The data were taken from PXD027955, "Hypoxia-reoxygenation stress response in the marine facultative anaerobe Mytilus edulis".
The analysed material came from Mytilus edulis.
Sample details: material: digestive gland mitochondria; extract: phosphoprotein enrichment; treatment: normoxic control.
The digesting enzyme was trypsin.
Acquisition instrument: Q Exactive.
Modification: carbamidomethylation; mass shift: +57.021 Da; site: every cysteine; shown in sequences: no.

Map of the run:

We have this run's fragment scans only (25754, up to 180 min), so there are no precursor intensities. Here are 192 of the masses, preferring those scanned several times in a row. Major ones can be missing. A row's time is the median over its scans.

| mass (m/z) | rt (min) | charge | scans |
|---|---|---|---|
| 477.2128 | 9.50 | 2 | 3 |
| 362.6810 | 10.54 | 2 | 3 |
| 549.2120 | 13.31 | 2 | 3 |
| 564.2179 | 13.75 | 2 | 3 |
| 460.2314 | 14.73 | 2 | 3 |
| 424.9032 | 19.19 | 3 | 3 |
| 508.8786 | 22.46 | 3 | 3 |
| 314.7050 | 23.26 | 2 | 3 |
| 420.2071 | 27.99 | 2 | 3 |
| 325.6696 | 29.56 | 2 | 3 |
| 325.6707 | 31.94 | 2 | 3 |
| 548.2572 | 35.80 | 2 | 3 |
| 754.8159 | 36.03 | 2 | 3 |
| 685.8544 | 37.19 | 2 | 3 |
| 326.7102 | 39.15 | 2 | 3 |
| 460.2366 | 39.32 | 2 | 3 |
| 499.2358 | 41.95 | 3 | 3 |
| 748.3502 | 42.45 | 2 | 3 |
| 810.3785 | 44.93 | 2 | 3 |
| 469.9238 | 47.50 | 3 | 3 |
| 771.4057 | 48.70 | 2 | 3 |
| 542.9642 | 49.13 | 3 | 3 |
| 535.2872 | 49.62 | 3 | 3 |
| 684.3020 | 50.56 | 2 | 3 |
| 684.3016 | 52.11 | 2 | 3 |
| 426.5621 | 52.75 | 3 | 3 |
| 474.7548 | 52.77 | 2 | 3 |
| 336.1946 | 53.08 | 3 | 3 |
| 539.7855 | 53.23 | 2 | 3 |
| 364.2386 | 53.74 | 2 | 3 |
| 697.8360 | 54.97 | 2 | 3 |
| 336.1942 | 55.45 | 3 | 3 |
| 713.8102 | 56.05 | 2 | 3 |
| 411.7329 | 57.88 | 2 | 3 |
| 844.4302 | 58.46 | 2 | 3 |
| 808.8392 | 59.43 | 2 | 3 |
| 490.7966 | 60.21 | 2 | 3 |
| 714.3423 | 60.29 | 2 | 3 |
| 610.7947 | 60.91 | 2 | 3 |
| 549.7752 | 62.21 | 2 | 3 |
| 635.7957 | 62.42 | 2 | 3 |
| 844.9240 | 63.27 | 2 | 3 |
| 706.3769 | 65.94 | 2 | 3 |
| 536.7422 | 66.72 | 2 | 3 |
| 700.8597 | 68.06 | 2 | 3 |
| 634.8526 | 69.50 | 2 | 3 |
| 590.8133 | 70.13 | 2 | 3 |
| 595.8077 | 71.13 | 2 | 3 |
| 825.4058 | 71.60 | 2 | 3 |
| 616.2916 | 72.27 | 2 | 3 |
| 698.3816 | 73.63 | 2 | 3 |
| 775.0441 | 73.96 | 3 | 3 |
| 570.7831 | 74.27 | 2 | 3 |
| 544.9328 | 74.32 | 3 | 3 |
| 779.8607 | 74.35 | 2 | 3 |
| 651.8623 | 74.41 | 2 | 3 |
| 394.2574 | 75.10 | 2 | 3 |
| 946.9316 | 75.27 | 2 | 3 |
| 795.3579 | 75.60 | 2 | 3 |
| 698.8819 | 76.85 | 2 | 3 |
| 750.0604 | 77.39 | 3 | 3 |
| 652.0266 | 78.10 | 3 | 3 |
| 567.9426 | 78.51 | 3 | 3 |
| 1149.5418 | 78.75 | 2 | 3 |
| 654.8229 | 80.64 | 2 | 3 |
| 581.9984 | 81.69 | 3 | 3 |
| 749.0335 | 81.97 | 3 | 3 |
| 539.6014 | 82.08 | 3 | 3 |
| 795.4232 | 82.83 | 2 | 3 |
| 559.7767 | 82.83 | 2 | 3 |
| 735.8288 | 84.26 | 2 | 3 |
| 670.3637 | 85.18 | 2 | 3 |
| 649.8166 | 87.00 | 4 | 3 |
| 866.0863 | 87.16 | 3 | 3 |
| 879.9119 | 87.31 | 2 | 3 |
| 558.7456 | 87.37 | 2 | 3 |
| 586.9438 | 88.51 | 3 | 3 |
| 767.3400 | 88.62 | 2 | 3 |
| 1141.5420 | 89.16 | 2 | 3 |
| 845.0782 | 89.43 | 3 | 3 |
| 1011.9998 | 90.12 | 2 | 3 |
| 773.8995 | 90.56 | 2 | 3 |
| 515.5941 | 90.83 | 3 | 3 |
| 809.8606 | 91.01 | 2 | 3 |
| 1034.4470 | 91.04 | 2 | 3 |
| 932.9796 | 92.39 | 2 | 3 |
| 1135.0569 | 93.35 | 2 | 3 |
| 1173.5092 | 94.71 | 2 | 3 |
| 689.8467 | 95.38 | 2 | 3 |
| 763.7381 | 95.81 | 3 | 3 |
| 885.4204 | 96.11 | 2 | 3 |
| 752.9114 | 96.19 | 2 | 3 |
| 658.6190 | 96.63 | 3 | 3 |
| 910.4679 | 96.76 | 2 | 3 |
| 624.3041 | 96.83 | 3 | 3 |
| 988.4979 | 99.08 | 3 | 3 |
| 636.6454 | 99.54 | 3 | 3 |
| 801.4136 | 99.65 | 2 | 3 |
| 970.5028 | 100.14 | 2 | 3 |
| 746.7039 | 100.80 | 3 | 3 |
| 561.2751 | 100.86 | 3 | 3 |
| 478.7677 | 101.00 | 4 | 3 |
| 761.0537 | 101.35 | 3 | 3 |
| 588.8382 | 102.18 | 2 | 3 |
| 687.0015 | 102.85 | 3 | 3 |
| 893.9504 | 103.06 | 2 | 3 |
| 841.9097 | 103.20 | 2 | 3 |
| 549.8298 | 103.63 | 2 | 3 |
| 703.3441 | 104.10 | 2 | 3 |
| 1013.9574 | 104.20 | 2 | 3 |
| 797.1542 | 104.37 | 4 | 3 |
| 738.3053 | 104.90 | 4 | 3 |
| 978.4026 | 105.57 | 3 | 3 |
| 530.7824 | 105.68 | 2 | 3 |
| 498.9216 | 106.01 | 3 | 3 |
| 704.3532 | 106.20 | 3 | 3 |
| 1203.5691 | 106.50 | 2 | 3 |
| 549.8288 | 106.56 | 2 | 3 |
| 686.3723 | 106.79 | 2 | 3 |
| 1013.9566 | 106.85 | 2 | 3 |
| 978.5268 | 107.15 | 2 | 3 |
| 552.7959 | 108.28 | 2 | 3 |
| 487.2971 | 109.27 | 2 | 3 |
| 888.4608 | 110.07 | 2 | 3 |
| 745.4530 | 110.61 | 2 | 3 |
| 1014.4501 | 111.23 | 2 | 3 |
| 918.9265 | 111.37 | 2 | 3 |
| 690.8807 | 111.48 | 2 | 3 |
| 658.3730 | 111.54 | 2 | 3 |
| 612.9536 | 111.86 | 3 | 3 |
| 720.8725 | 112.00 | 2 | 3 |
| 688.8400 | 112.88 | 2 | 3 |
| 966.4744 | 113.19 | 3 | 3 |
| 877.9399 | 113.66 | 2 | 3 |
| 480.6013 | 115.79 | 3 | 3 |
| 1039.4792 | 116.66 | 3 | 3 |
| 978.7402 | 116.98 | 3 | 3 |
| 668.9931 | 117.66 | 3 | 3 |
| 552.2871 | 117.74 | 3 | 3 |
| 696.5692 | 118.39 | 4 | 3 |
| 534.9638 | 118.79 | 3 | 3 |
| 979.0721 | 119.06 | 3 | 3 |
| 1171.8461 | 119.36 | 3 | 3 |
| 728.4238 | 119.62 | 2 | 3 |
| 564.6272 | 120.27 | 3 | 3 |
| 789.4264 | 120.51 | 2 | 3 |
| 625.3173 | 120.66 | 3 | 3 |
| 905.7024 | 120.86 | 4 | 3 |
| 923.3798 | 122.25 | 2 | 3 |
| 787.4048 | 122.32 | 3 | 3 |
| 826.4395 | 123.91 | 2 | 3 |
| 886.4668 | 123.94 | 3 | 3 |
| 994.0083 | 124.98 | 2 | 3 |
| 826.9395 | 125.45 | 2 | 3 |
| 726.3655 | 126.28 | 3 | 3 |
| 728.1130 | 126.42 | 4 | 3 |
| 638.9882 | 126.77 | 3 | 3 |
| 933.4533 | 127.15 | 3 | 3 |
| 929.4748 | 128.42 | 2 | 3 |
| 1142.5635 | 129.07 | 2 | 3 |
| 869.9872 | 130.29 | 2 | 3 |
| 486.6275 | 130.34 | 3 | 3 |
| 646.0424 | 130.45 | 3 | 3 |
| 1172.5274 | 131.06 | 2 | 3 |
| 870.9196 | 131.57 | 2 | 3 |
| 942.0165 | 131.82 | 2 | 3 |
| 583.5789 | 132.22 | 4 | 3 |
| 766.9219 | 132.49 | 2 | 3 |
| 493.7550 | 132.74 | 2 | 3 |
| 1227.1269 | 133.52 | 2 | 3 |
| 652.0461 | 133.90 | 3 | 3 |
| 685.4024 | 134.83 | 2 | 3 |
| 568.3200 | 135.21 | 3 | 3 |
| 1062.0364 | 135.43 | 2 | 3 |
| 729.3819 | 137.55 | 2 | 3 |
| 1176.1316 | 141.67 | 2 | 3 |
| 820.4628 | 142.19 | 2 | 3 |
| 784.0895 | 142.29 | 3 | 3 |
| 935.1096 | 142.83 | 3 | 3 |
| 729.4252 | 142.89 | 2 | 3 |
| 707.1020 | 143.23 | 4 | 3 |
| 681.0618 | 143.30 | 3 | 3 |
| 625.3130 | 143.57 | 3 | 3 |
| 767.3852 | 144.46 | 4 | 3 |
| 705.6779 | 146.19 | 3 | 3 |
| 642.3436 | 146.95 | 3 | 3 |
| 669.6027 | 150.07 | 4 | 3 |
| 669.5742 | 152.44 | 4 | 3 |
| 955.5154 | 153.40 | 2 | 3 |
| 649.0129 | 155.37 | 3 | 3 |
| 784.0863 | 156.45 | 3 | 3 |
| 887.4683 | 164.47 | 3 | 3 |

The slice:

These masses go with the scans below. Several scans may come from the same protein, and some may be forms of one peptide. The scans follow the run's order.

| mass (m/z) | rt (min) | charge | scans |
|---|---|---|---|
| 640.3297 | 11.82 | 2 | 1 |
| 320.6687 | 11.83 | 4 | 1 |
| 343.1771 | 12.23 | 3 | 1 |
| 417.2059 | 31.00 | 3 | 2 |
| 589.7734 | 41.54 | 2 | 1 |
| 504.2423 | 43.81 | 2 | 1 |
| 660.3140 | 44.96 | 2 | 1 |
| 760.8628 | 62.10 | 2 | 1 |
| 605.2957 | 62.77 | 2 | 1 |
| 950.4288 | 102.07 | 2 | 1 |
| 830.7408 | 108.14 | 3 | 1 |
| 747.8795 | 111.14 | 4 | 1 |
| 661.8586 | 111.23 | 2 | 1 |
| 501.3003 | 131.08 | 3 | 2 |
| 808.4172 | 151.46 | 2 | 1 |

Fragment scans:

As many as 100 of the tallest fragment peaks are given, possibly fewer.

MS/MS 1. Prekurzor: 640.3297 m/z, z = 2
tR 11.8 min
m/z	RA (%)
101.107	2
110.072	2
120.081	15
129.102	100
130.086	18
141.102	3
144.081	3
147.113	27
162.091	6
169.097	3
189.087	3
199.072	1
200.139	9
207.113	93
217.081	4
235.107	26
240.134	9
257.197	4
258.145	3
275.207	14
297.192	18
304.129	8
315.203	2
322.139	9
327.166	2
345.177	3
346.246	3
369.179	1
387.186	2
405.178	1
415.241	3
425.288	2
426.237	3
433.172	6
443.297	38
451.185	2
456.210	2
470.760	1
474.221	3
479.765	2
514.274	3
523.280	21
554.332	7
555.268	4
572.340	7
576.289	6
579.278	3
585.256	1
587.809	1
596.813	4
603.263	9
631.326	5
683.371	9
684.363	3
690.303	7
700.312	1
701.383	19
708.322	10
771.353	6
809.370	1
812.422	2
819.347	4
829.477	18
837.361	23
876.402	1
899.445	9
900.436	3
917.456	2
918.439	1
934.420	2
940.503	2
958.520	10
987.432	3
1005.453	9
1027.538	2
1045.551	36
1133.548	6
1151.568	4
Peaks accounted for:
imm. K: 101.107
imm. F: 120.081
y1-H2O: 129.102
y1-NH3: 130.086
internal-PA-CO: 141.102
y1: 147.113
internal-PA: 169.097
internal-SE-CO: 189.087
internal-SE-H2O: 199.072
internal-AK: 200.139
a2: 207.113
internal-SE: 217.081
b2: 235.107
internal-EK-H2O: 240.134
y2-H2O: 257.197
internal-EK: 258.145
y2: 275.207
internal-PAK: 297.192
b3-H2O: 304.129
b3: 322.139
internal-SEK-H2O: 327.166
internal-SEK: 345.177
y3: 346.246
internal-EKE-H2O: 369.179
internal-EKE: 387.186
y7²⁺: 415.241
y4-H2O: 425.288
internal-EPAK: 426.237
b4-H2O: 433.172
y4: 443.297
b4: 451.185
y8-H2O²⁺: 470.760
internal-SEKE: 474.221
y8²⁺: 479.765
y9-H2O²⁺: 514.274
y9²⁺: 523.280
y5-H2O: 554.332
y5: 572.340
b5: 579.278
y10-H2O²⁺: 587.809
y10²⁺: 596.813
p-H2O²⁺: 631.326
y6-H2O: 683.371
y6-NH3: 684.363
b6-H2O: 690.303
y6: 701.383
b6: 708.322
a7: 809.370
b7-H2O: 819.347
y7: 829.477
b7: 837.361
b8: 934.420
y8-H2O: 940.503
y8: 958.520
b9: 1005.453
y9-H2O: 1027.538
y9: 1045.551
b10: 1133.548
Candidates:
1. SFSEKEEPAKK, probability 99%
Protein: Ribosomal protein L19 (MEDL_64797, A0A8S3V9Q3)

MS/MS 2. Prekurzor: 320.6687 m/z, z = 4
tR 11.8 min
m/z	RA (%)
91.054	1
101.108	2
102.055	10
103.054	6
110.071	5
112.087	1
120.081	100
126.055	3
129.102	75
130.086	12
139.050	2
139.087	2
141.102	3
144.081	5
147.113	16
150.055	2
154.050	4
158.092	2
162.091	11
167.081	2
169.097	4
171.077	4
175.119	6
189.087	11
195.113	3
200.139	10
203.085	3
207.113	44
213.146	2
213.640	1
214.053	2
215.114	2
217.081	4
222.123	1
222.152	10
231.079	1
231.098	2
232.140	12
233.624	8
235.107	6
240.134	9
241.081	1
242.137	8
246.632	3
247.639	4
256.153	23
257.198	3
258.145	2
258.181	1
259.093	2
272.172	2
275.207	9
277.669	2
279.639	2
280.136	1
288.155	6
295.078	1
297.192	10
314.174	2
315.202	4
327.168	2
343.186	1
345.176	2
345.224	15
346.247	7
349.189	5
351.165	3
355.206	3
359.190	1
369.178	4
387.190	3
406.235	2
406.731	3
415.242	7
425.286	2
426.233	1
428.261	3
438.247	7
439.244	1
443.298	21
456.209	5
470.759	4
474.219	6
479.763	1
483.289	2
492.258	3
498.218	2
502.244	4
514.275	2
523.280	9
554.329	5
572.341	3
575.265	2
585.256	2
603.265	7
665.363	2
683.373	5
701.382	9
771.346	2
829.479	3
Same neutral mass as scan 1, in a different charge state and at about the same time. Recurring here: that scan's y3, y4, y5, y6, y7, y7²⁺, y8²⁺ and y9²⁺.
Peaks accounted for:
imm. K: 101.108
imm. E: 102.055
imm. F: 120.081
y1-H2O: 129.102
y1-NH3: 130.086
internal-PA-CO: 141.102
y1: 147.113
internal-PA: 169.097
internal-SE-CO: 189.087
internal-AK: 200.139
a2: 207.113
y4-NH3²⁺: 213.640
internal-SE: 217.081
y4²⁺: 222.152
internal-EE-CO: 231.098
b2: 235.107
internal-EK-H2O: 240.134
internal-EE-H2O: 241.081
y2-H2O: 257.198
internal-EK: 258.145
y2-NH3: 258.181
internal-EE: 259.093
y2: 275.207
y5-H2O²⁺: 277.669
internal-PAK: 297.192
internal-SEK-H2O: 327.168
internal-SEK: 345.176
y3: 346.247
y9³⁺: 349.189
internal-EKE-H2O: 369.178
internal-EKE: 387.190
y7-H2O²⁺: 406.235
y7-NH3²⁺: 406.731
y7²⁺: 415.242
y4-H2O: 425.286
internal-EPAK: 426.233
y4: 443.298
y8-H2O²⁺: 470.759
internal-SEKE: 474.219
y8²⁺: 479.763
y9-H2O²⁺: 514.275
y9²⁺: 523.280
y5-H2O: 554.329
y5: 572.341
y6-H2O: 683.373
y6: 701.382
y7: 829.479
Candidates:
1. SFSEKEEPAKK, probability 99%
Protein: Ribosomal protein L19 (MEDL_64797, A0A8S3V9Q3)

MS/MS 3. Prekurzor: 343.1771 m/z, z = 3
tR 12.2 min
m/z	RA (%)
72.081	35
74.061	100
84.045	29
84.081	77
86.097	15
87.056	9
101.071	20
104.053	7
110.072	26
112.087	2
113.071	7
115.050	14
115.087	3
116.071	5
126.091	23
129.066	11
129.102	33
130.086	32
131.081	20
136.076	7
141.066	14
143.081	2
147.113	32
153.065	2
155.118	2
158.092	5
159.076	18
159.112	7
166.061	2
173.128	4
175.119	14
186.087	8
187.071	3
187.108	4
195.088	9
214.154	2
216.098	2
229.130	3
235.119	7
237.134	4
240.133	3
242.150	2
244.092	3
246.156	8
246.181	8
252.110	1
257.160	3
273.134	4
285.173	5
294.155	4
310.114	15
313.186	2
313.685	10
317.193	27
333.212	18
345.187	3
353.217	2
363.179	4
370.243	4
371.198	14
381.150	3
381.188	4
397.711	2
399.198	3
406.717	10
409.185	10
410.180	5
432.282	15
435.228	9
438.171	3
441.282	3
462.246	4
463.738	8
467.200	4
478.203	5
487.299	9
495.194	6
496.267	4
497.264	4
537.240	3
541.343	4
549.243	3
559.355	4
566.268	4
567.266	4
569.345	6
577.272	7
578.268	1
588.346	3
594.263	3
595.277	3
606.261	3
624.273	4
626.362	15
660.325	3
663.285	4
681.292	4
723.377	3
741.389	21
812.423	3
Peaks accounted for:
imm. V: 72.081
y1²⁺: 74.061
imm. K-NH3: 84.081
internal-GG-CO: 87.056
internal-GA-CO: 101.071
imm. H: 110.072
internal-GG: 115.050
internal-GA: 129.066
y1-H2O: 129.102
y1-NH3: 130.086
a2: 131.081
b2-H2O: 141.066
y1: 147.113
b2: 159.076
internal-VS-CO: 159.112
internal-GGA: 186.087
internal-AD: 187.071
internal-VS: 187.108
internal-GH: 195.088
b3: 216.098
internal-HV: 237.134
internal-GAD: 244.092
y2: 246.181
y5²⁺: 285.173
internal-GHV: 294.155
internal-DGH: 310.114
y6²⁺: 313.685
y3: 333.212
y7²⁺: 371.198
internal-ADGH: 381.150
internal-GHVS: 381.188
y8-H2O²⁺: 397.711
y8²⁺: 406.717
internal-DGHV: 409.185
y4: 432.282
y9²⁺: 435.228
y10²⁺: 463.738
y5: 569.345
y6: 626.362
y7-H2O: 723.377
y7: 741.389
y8: 812.423
Candidates:
1. TGGADGHVSVK, probability 99%
Protein: SLC8A (MEDL_51639, A0A8S3U1S0)

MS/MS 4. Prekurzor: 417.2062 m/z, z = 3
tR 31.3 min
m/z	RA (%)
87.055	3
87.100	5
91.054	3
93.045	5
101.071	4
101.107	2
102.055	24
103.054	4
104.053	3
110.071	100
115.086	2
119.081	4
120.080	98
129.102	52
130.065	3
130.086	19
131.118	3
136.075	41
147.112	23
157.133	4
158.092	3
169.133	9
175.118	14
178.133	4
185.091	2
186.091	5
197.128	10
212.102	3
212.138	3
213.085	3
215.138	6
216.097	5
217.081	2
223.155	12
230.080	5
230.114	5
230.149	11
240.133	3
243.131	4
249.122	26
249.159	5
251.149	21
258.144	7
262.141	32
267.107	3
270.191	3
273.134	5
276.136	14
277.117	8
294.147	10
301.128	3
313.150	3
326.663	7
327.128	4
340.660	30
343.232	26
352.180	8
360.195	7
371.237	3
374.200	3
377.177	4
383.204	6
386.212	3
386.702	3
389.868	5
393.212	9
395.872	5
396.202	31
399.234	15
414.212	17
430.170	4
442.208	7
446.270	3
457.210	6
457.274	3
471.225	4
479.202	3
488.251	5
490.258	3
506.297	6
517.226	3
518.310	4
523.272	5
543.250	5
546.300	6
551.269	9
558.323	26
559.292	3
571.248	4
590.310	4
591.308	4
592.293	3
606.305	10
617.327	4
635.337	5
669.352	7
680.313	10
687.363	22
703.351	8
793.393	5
Peaks accounted for:
imm. K: 101.107
imm. E: 102.055
imm. M: 104.053
imm. H: 110.071
y1-H2O: 129.102
y1-NH3: 130.086
imm. Y: 136.075
y1: 147.112
a2: 223.155
y2-CH4SO: 230.149
b2: 251.149
b4²⁺: 276.136
y2-NH3: 277.117
y2: 294.147
b5²⁺: 340.660
y3-CH4SO: 393.212
p-CH4SO³⁺: 395.872
b3-H2O: 396.202
b3: 414.212
internal-YHE: 430.170
y3: 457.210
y4-CH4SO: 506.297
a4: 523.272
b8-H2O²⁺: 543.250
b4: 551.269
y5-CH4SO: 635.337
b5: 680.313
b6: 793.393
Candidates:
1. HLYHELYM[+15.9949]K, probability 99%
Protein: Ribosomal protein L19 (MEDL_64797, A0A8S3V9Q3)

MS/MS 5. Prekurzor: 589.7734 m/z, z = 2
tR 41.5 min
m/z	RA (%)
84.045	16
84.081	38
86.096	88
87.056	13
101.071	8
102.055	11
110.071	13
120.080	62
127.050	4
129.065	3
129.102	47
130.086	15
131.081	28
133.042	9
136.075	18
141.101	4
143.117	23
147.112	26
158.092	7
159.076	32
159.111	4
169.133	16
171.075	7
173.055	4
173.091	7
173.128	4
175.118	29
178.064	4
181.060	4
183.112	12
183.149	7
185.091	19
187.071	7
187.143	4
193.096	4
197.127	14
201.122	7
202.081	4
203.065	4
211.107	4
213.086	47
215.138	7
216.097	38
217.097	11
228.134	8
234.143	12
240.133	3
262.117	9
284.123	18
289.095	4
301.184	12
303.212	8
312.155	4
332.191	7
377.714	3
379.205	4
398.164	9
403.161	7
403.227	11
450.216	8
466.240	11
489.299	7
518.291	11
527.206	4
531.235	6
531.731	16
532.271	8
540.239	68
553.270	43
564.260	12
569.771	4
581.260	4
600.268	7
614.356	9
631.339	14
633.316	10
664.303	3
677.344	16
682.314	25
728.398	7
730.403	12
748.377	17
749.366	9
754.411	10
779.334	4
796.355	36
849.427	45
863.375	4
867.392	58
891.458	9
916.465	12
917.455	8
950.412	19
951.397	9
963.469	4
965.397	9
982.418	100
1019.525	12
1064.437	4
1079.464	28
Peaks accounted for:
imm. E-H2O: 84.045
imm. N: 87.056
imm. E: 102.055
imm. F: 120.080
y1-NH3: 158.092
a2: 169.133
y1: 175.118
b2: 197.127
internal-PDA: 284.123
b3: 312.155
y3: 379.205
internal-PDAN: 398.164
y4: 466.240
internal-PDANE: 527.206
y10-H2O²⁺: 531.235
y10-NH3²⁺: 531.731
y10²⁺: 540.239
y5: 553.270
p-NH3²⁺: 581.260
y6-H2O: 664.303
y6: 682.314
y7-NH3: 779.334
y7: 796.355
y8: 867.392
y9-NH3: 965.397
y9: 982.418
y10: 1079.464
Candidates:
1. VPDANESSGFR, probability 99%
Protein: SLC8A (MEDL_51639, A0A8S3U1S0)

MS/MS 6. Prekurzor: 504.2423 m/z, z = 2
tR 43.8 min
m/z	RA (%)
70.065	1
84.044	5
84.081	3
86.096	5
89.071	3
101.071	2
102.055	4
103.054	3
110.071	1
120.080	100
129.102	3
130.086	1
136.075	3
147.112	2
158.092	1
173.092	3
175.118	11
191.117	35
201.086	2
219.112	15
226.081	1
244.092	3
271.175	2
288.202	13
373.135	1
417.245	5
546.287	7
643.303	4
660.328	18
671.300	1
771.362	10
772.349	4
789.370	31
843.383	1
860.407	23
Peaks accounted for:
imm. E-H2O: 84.044
imm. L/I: 86.096
imm. E: 102.055
imm. F: 120.080
y1-NH3: 158.092
internal-AE-CO: 173.092
y1: 175.118
a2: 191.117
internal-AE: 201.086
b2: 219.112
internal-EN-H2O: 226.081
internal-EN: 244.092
y2-NH3: 271.175
y2: 288.202
internal-ENE: 373.135
y3: 417.245
y4: 546.287
y5-NH3: 643.303
y5: 660.328
y6-H2O: 771.362
y6-NH3: 772.349
y6: 789.370
y7-NH3: 843.383
y7: 860.407
Candidates:
1. FAENEELR, probability 99%
Protein: SLC8A (MEDL_51639, A0A8S3U1S0)

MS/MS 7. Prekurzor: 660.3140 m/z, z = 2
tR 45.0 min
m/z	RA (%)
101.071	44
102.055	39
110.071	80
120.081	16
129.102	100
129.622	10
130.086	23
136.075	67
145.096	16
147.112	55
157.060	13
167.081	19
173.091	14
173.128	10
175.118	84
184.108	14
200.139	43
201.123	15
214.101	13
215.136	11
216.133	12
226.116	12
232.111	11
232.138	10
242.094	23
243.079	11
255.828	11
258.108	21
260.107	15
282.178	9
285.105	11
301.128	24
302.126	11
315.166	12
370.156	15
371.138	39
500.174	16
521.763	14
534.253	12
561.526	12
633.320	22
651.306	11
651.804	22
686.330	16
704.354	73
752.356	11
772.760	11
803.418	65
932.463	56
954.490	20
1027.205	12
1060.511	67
Peaks accounted for:
a1: 101.071
imm. E: 102.055
y1: 175.118
a2: 232.111
b2-H2O: 242.094
b2-NH3: 243.079
internal-QE: 258.108
b2: 260.107
b3-H2O: 370.156
b3-NH3: 371.138
b4-NH3: 500.174
y9-H2O²⁺: 521.763
y4: 534.253
y5: 633.320
p-H2O²⁺: 651.306
p-NH3²⁺: 651.804
y6: 704.354
y7: 803.418
y8: 932.463
y9: 1060.511
Candidates:
1. QMQEVAVETER, probability 99%
Protein: MTPAP (MEDL_24112, A0A8S3RTG5)

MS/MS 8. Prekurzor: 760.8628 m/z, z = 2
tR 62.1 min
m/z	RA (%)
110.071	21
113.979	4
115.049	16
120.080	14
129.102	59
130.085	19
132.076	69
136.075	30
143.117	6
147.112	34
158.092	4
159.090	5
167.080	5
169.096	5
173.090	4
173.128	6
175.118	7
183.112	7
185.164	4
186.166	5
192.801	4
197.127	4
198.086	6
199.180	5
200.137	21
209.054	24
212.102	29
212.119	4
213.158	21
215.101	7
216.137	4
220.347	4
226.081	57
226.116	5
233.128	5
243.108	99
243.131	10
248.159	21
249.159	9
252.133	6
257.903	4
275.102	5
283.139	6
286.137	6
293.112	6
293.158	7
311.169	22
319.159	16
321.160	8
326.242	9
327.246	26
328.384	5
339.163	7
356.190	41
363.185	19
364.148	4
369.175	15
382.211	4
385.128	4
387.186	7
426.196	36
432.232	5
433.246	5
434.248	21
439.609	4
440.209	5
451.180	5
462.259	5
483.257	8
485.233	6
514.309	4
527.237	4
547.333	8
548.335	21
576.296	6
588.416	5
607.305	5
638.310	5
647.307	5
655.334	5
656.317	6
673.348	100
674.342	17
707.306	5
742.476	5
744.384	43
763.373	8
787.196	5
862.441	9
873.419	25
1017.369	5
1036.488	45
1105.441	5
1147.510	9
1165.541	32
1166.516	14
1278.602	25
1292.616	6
Peaks accounted for:
y1-H2O: 129.102
y1-NH3: 130.085
imm. Y: 136.075
y1: 147.112
internal-AP: 169.096
internal-PN: 212.102
internal-VD: 215.101
b2-NH3: 226.081
b2: 243.108
internal-LE: 243.131
y2: 248.159
internal-EY-H2O: 275.102
internal-APN: 283.139
internal-EY: 293.112
internal-PNV: 311.169
b3-NH3: 339.163
b3: 356.190
y3: 363.185
internal-YEA: 364.148
internal-PNVD: 426.196
b4: 485.233
y5: 576.296
y6-H2O: 655.334
y6-NH3: 656.317
y6: 673.348
y7: 744.384
y8: 873.419
y9: 1036.488
y10-H2O: 1147.510
y10: 1165.541
Candidates:
1. NQLEYEAPNVDTK, probability 99%
Protein: HUGT (MEDL_14390, A0A8S3QZG6)

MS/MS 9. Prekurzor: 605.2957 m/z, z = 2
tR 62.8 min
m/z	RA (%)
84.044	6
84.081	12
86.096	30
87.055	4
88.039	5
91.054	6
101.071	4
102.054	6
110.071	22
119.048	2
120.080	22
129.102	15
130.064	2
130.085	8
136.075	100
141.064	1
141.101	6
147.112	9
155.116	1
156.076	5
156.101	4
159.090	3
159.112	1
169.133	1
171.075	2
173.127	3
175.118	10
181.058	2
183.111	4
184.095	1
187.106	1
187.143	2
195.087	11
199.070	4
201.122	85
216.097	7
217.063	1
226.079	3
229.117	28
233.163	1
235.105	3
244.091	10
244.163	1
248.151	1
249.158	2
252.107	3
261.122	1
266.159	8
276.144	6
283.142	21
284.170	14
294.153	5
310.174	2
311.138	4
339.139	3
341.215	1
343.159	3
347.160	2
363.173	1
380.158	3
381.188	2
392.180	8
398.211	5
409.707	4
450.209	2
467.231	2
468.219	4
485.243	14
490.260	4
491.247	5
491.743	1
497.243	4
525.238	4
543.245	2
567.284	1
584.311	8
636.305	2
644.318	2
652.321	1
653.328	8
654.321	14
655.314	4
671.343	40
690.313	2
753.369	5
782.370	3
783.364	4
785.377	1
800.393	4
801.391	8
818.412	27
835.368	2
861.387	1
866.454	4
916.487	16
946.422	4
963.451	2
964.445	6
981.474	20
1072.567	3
Peaks accounted for:
imm. K-NH3: 84.081
imm. L/I: 86.096
imm. N: 87.055
a1: 88.039
imm. H: 110.071
imm. F: 120.080
y1-H2O: 129.102
y1-NH3: 130.085
imm. Y: 136.075
y1: 147.112
internal-SV-CO: 159.112
internal-SV: 187.106
a2: 201.122
b2: 229.117
internal-FS: 235.105
internal-NH: 252.107
y2-H2O: 266.159
internal-YF-CO: 283.142
y2: 284.170
internal-YF: 311.138
internal-SNH: 339.139
y3-NH3: 381.188
b3: 392.180
y3: 398.211
y7²⁺: 409.707
y4-H2O: 467.231
y4-NH3: 468.219
y4: 485.243
y5-NH3: 567.284
y5: 584.311
y6-H2O: 653.328
y6-NH3: 654.321
y6: 671.343
y7-H2O: 800.393
y7-NH3: 801.391
y7: 818.412
y8-NH3: 964.445
y8: 981.474
Candidates:
1. DIYFSVSNHK, probability 99%
Protein: PDIA3 (MEDL_19189, A0A8S3RA87)

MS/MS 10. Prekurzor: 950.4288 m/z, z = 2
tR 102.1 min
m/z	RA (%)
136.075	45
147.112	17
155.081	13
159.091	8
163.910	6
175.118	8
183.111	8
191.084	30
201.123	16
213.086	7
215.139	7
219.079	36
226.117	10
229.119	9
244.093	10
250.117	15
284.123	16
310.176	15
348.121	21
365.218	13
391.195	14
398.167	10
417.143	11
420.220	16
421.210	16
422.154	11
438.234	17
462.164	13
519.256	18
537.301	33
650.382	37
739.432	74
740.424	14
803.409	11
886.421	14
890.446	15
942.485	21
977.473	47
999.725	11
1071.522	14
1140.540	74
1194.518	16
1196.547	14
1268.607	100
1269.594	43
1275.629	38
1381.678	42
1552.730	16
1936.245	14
Peaks accounted for:
imm. Y: 136.075
y1: 147.112
b2-CH4SO: 155.081
a2: 191.084
b2: 219.079
b3-CH4SO: 284.123
y2: 310.176
b3: 348.121
internal-VQY: 391.195
b4-CH4SO: 398.167
y3-H2O: 420.220
y3-NH3: 421.210
internal-EYE: 422.154
y3: 438.234
b4: 462.164
y4: 537.301
y5: 650.382
y7: 942.485
y8: 1071.522
y10: 1275.629
y12: 1552.730
Candidates:
1. M[+15.9949]AENYGFEYELVQYK, probability 99%
Protein: HUGT (MEDL_14390, A0A8S3QZG6)

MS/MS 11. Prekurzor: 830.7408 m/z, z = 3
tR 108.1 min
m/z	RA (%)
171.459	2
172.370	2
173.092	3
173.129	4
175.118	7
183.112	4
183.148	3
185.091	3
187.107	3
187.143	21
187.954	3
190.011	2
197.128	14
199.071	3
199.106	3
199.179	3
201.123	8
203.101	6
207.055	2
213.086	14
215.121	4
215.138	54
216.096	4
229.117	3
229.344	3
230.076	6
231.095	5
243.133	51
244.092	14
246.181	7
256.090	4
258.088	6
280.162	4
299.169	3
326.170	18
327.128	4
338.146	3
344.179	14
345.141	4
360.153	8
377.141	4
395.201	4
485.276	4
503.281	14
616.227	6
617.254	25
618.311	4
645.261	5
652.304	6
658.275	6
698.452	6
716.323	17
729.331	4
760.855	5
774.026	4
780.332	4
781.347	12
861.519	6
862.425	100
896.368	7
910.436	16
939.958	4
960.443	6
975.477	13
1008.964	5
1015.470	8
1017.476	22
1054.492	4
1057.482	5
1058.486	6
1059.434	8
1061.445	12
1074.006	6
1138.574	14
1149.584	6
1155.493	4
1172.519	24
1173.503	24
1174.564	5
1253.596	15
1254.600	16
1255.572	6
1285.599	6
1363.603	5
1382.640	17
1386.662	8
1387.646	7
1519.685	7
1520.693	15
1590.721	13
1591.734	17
Peaks accounted for:
internal-TA: 173.092
internal-LN[+0.9840]-CO: 201.123
internal-ET-CO: 203.101
internal-ET-H2O: 213.086
a2: 215.138
internal-DQ-CO: 216.096
internal-LN[+0.9840]: 229.117
internal-ET: 231.095
b2: 243.133
internal-DQ: 244.092
y2: 246.181
b3-H2O: 326.170
internal-AHE: 338.146
b3: 344.179
internal-N[+0.9840]GTA: 345.141
internal-PFD: 360.153
y4-H2O: 485.276
y4: 503.281
internal-PFDQE: 617.254
y5: 618.311
internal-PFDQEV: 716.323
y7: 862.425
y18-NH3²⁺: 1008.964
y18²⁺: 1017.476
b19²⁺: 1058.486
y19²⁺: 1074.006
y9: 1138.574
y10: 1253.596
y10 isotope: 1254.600
y11: 1382.640
y12: 1519.685
y13: 1590.721
y13 isotope: 1591.734
Candidates:
1. IETLN[+0.9840]GTAVAHEDYIPFDQEVK, probability 50%
Protein: SLC8A (MEDL_51639, A0A8S3U1S0), if the peptide is right

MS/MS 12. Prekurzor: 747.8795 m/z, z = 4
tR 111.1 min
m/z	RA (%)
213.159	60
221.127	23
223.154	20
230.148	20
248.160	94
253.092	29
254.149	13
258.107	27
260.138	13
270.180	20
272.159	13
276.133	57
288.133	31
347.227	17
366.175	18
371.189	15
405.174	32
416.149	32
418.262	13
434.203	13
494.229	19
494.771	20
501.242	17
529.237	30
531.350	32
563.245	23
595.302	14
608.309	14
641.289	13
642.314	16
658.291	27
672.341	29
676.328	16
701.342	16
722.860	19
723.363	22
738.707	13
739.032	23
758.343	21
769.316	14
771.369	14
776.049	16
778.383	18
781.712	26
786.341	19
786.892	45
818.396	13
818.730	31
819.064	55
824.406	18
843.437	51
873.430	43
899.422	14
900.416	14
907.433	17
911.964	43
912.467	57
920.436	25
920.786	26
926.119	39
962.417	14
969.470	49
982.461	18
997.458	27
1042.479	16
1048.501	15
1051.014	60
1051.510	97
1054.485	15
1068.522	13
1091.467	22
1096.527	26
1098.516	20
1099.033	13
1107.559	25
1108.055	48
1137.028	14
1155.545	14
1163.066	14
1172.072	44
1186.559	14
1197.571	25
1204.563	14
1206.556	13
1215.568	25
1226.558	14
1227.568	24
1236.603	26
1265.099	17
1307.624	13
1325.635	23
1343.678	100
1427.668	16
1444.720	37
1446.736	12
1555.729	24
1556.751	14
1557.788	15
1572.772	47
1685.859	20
Peaks accounted for:
b2: 213.159
y2-H2O: 230.148
y2: 248.160
internal-DH: 253.092
internal-LGT-H2O: 254.149
internal-QE: 258.107
b3: 270.180
internal-LGT: 272.159
internal-FQ: 276.133
y3: 347.227
internal-DHI: 366.175
internal-QEI: 371.189
internal-FQE: 405.174
y4: 418.262
internal-GTFQ: 434.203
y9²⁺: 494.771
internal-IYDH: 529.237
y5: 531.350
y16³⁺: 608.309
internal-PEEER: 641.289
y12²⁺: 672.341
y13²⁺: 722.860
y13²⁺ isotope: 723.363
y19³⁺: 738.707
y14-NH3²⁺: 778.383
b20³⁺: 781.712
y14²⁺: 786.892
y21³⁺: 824.406
y15²⁺: 843.437
y22³⁺: 873.430
y16²⁺: 911.964
y16²⁺ isotope: 912.467
y24³⁺: 926.119
y17²⁺: 969.470
y18²⁺: 1051.014
y18²⁺ isotope: 1051.510
y19-NH3²⁺: 1099.033
y19²⁺: 1107.559
y19²⁺ isotope: 1108.055
b20-H2O²⁺: 1163.066
b20²⁺: 1172.072
y12: 1343.678
y13: 1444.720
y14: 1572.772
y15: 1685.859
Candidates:
1. VLGTFQEIYDHIQTPEEERGDLAVTK, probability 99%
Protein: SLC8A (MEDL_51639, A0A8S3U1S0)

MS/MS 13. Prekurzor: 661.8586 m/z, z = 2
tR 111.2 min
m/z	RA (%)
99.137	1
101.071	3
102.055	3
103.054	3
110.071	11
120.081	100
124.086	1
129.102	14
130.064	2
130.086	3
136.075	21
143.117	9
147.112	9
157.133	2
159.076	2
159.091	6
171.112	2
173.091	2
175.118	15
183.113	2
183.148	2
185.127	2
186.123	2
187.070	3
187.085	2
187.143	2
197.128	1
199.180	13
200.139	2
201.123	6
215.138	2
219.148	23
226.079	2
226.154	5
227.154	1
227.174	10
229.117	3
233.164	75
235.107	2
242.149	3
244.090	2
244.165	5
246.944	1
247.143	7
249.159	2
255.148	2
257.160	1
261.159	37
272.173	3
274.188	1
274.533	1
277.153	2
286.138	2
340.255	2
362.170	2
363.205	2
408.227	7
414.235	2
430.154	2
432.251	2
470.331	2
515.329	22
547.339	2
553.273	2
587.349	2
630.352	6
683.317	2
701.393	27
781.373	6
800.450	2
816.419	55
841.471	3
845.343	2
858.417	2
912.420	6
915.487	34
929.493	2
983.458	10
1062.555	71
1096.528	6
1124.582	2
Peaks accounted for:
imm. Q: 101.071
imm. F: 120.081
internal-DA-CO: 159.076
y1: 175.118
internal-DA: 187.070
internal-FV-CO: 219.148
a2: 233.164
internal-QI: 242.149
internal-DQ: 244.090
internal-FV: 247.143
y2-NH3: 257.160
b2: 261.159
y2: 274.188
internal-VDA: 286.138
internal-FVD: 362.170
b3: 408.227
internal-DADQ: 430.154
y4: 515.329
y5: 630.352
y6: 701.393
y7: 816.419
y8: 915.487
y9: 1062.555
Candidates:
1. FIFVDADQIVR, probability 99%
Protein: HUGT (MEDL_14390, A0A8S3QZG6)

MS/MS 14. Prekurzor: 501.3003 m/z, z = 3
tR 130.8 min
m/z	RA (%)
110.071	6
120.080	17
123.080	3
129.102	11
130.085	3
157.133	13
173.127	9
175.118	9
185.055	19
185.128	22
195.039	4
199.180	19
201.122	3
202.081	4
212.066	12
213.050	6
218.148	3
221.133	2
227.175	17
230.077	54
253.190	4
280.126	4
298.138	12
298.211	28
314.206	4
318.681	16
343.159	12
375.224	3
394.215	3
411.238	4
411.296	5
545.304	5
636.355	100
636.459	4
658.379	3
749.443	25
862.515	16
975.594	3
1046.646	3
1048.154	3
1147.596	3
Peaks accounted for:
imm. H: 110.071
internal-LA-CO: 157.133
y1: 175.118
internal-LA: 185.128
internal-LL-CO: 199.180
a2: 202.081
b2-H2O: 212.066
b2-NH3: 213.050
internal-LL: 227.175
b2: 230.077
internal-LLA: 298.211
y5²⁺: 318.681
b3: 343.159
y6²⁺: 375.224
y3-NH3: 394.215
y3: 411.238
internal-LLAL: 411.296
y5: 636.355
y6: 749.443
y7: 862.515
y8: 975.594
y9: 1046.646
Candidates:
1. DNLLALLLPQHVR, probability 99%
Protein: T-complex protein 11 X-linked protein 1 (MEDL_66612, A0A8S3VCE6)

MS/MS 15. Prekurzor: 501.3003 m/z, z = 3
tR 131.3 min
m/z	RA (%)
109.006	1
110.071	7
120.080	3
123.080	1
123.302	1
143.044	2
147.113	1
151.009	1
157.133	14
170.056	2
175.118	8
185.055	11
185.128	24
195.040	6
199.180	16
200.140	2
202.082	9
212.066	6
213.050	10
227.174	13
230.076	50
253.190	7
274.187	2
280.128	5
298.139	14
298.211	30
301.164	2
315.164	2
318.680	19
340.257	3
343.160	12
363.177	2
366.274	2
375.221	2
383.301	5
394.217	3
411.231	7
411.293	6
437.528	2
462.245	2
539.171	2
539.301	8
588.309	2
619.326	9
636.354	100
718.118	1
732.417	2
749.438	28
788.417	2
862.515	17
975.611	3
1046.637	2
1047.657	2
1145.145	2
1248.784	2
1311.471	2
The same precursor as scan 14. Recurring here: scan 14's y1, y5, y5²⁺, y6, y6²⁺, y7, y8 and y9.
Peaks accounted for:
imm. H: 110.071
internal-LA-CO: 157.133
y1: 175.118
internal-LA: 185.128
internal-LL-CO: 199.180
a2: 202.082
b2-H2O: 212.066
b2-NH3: 213.050
internal-LL: 227.174
b2: 230.076
y2: 274.187
internal-LLA: 298.211
a3: 315.164
y5²⁺: 318.680
internal-LLL: 340.257
b3: 343.160
internal-PQH: 363.177
y6²⁺: 375.221
y3-NH3: 394.217
internal-LLAL: 411.293
internal-PQHV: 462.245
y4: 539.301
y5-NH3: 619.326
y5: 636.354
y6-NH3: 732.417
y6: 749.438
y7: 862.515
y8: 975.611
y9: 1046.637
Candidates:
1. DNLLALLLPQHVR, probability 99%
Protein: T-complex protein 11 X-linked protein 1 (MEDL_66612, A0A8S3VCE6)

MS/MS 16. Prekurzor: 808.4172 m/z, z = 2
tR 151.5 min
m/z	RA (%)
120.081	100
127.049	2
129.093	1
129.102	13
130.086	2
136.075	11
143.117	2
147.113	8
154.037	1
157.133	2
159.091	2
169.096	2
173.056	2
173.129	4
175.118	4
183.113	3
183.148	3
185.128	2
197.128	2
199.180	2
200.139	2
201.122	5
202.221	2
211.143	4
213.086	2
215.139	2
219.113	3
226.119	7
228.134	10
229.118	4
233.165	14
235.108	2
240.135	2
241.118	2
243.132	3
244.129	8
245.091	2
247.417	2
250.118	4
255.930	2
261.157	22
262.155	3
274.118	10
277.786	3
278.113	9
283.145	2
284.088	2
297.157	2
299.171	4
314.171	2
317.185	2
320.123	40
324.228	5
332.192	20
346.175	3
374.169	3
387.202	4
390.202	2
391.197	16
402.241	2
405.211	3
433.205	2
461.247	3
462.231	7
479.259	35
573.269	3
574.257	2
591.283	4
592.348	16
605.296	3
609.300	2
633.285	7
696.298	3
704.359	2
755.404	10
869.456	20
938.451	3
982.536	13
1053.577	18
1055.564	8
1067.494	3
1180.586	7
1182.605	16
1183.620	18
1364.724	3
Peaks accounted for:
imm. F: 120.081
y1-H2O: 129.102
y1-NH3: 130.086
imm. Y: 136.075
y1: 147.113
internal-AI-CO: 157.133
b2: 173.056
internal-AI: 185.128
internal-IN-CO: 200.139
internal-LE-CO: 215.139
internal-FA: 219.113
internal-IN: 228.134
internal-LE: 243.132
y2-NH3: 244.129
internal-NY-CO: 250.118
y2: 261.157
internal-NY: 278.113
internal-AIN: 299.171
internal-LEA: 314.171
b3: 320.123
y3: 332.192
internal-FLE: 390.202
internal-INY: 391.197
a4: 405.211
b4: 433.205
y4-H2O: 461.247
y4-NH3: 462.231
y4: 479.259
y5: 592.348
a6: 605.296
b6: 633.285
y6: 755.404
y7: 869.456
y8: 982.536
y9: 1053.577
y10: 1182.605
Candidates:
1. GDFLEAINYLFANK isolated at M+1, probability 99%
Protein: PARP6_8 (MEDL_35850, A0A8S3SQQ1)

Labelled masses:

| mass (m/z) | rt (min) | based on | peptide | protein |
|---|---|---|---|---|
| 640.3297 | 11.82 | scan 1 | SFSEKEEPAKK | Ribosomal protein L19 (A0A8S3V9Q3) |
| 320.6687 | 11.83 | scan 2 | SFSEKEEPAKK | Ribosomal protein L19 (A0A8S3V9Q3) |
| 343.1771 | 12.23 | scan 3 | TGGADGHVSVK | SLC8A (A0A8S3U1S0) |
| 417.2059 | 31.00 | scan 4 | HLYHELYM[+15.9949]K | Ribosomal protein L19 (A0A8S3V9Q3) |
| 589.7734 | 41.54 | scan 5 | VPDANESSGFR | SLC8A (A0A8S3U1S0) |
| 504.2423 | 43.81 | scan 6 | FAENEELR | SLC8A (A0A8S3U1S0) |
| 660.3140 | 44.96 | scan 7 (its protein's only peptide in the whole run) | QMQEVAVETER | MTPAP (A0A8S3RTG5) (rests on one peptide) |
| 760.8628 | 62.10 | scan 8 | NQLEYEAPNVDTK | HUGT (A0A8S3QZG6) |
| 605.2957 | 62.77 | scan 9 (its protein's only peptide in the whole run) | DIYFSVSNHK | PDIA3 (A0A8S3RA87) (rests on one peptide) |
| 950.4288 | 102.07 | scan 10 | M[+15.9949]AENYGFEYELVQYK | HUGT (A0A8S3QZG6) |
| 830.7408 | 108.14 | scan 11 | IETLN[+0.9840]GTAVAHEDYIPFDQEVK (uncertain) | SLC8A (A0A8S3U1S0), if the peptide is right |
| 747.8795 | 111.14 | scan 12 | VLGTFQEIYDHIQTPEEERGDLAVTK | SLC8A (A0A8S3U1S0) |
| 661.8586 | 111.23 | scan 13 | FIFVDADQIVR | HUGT (A0A8S3QZG6) |
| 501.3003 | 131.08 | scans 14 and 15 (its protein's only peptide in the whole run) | DNLLALLLPQHVR | T-complex protein 11 X-linked protein 1 (A0A8S3VCE6) (rests on one peptide) |
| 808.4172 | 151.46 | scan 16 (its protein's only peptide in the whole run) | GDFLEAINYLFANK isolated at M+1 | PARP6_8 (A0A8S3SQQ1) (rests on one peptide) |

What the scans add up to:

- Scans 1, 2 and 4: 2 peptides of Ribosomal protein L19 (MEDL_64797, A0A8S3V9Q3). These scans cover residues 118-126 and 187-197 of its 197 residues.
- Scans 3, 5, 6 and 12: 4 peptides of SLC8A (MEDL_51639, A0A8S3U1S0). These scans cover residues 31-41, 275-300, 369-376 and 455-465 of its 762 residues. Scan 11 may belong here too.
- Scans 8, 10 and 13: 3 peptides of HUGT (MEDL_14390, A0A8S3QZG6). These scans cover residues 157-171, 205-215 and 385-397 of its 409 residues.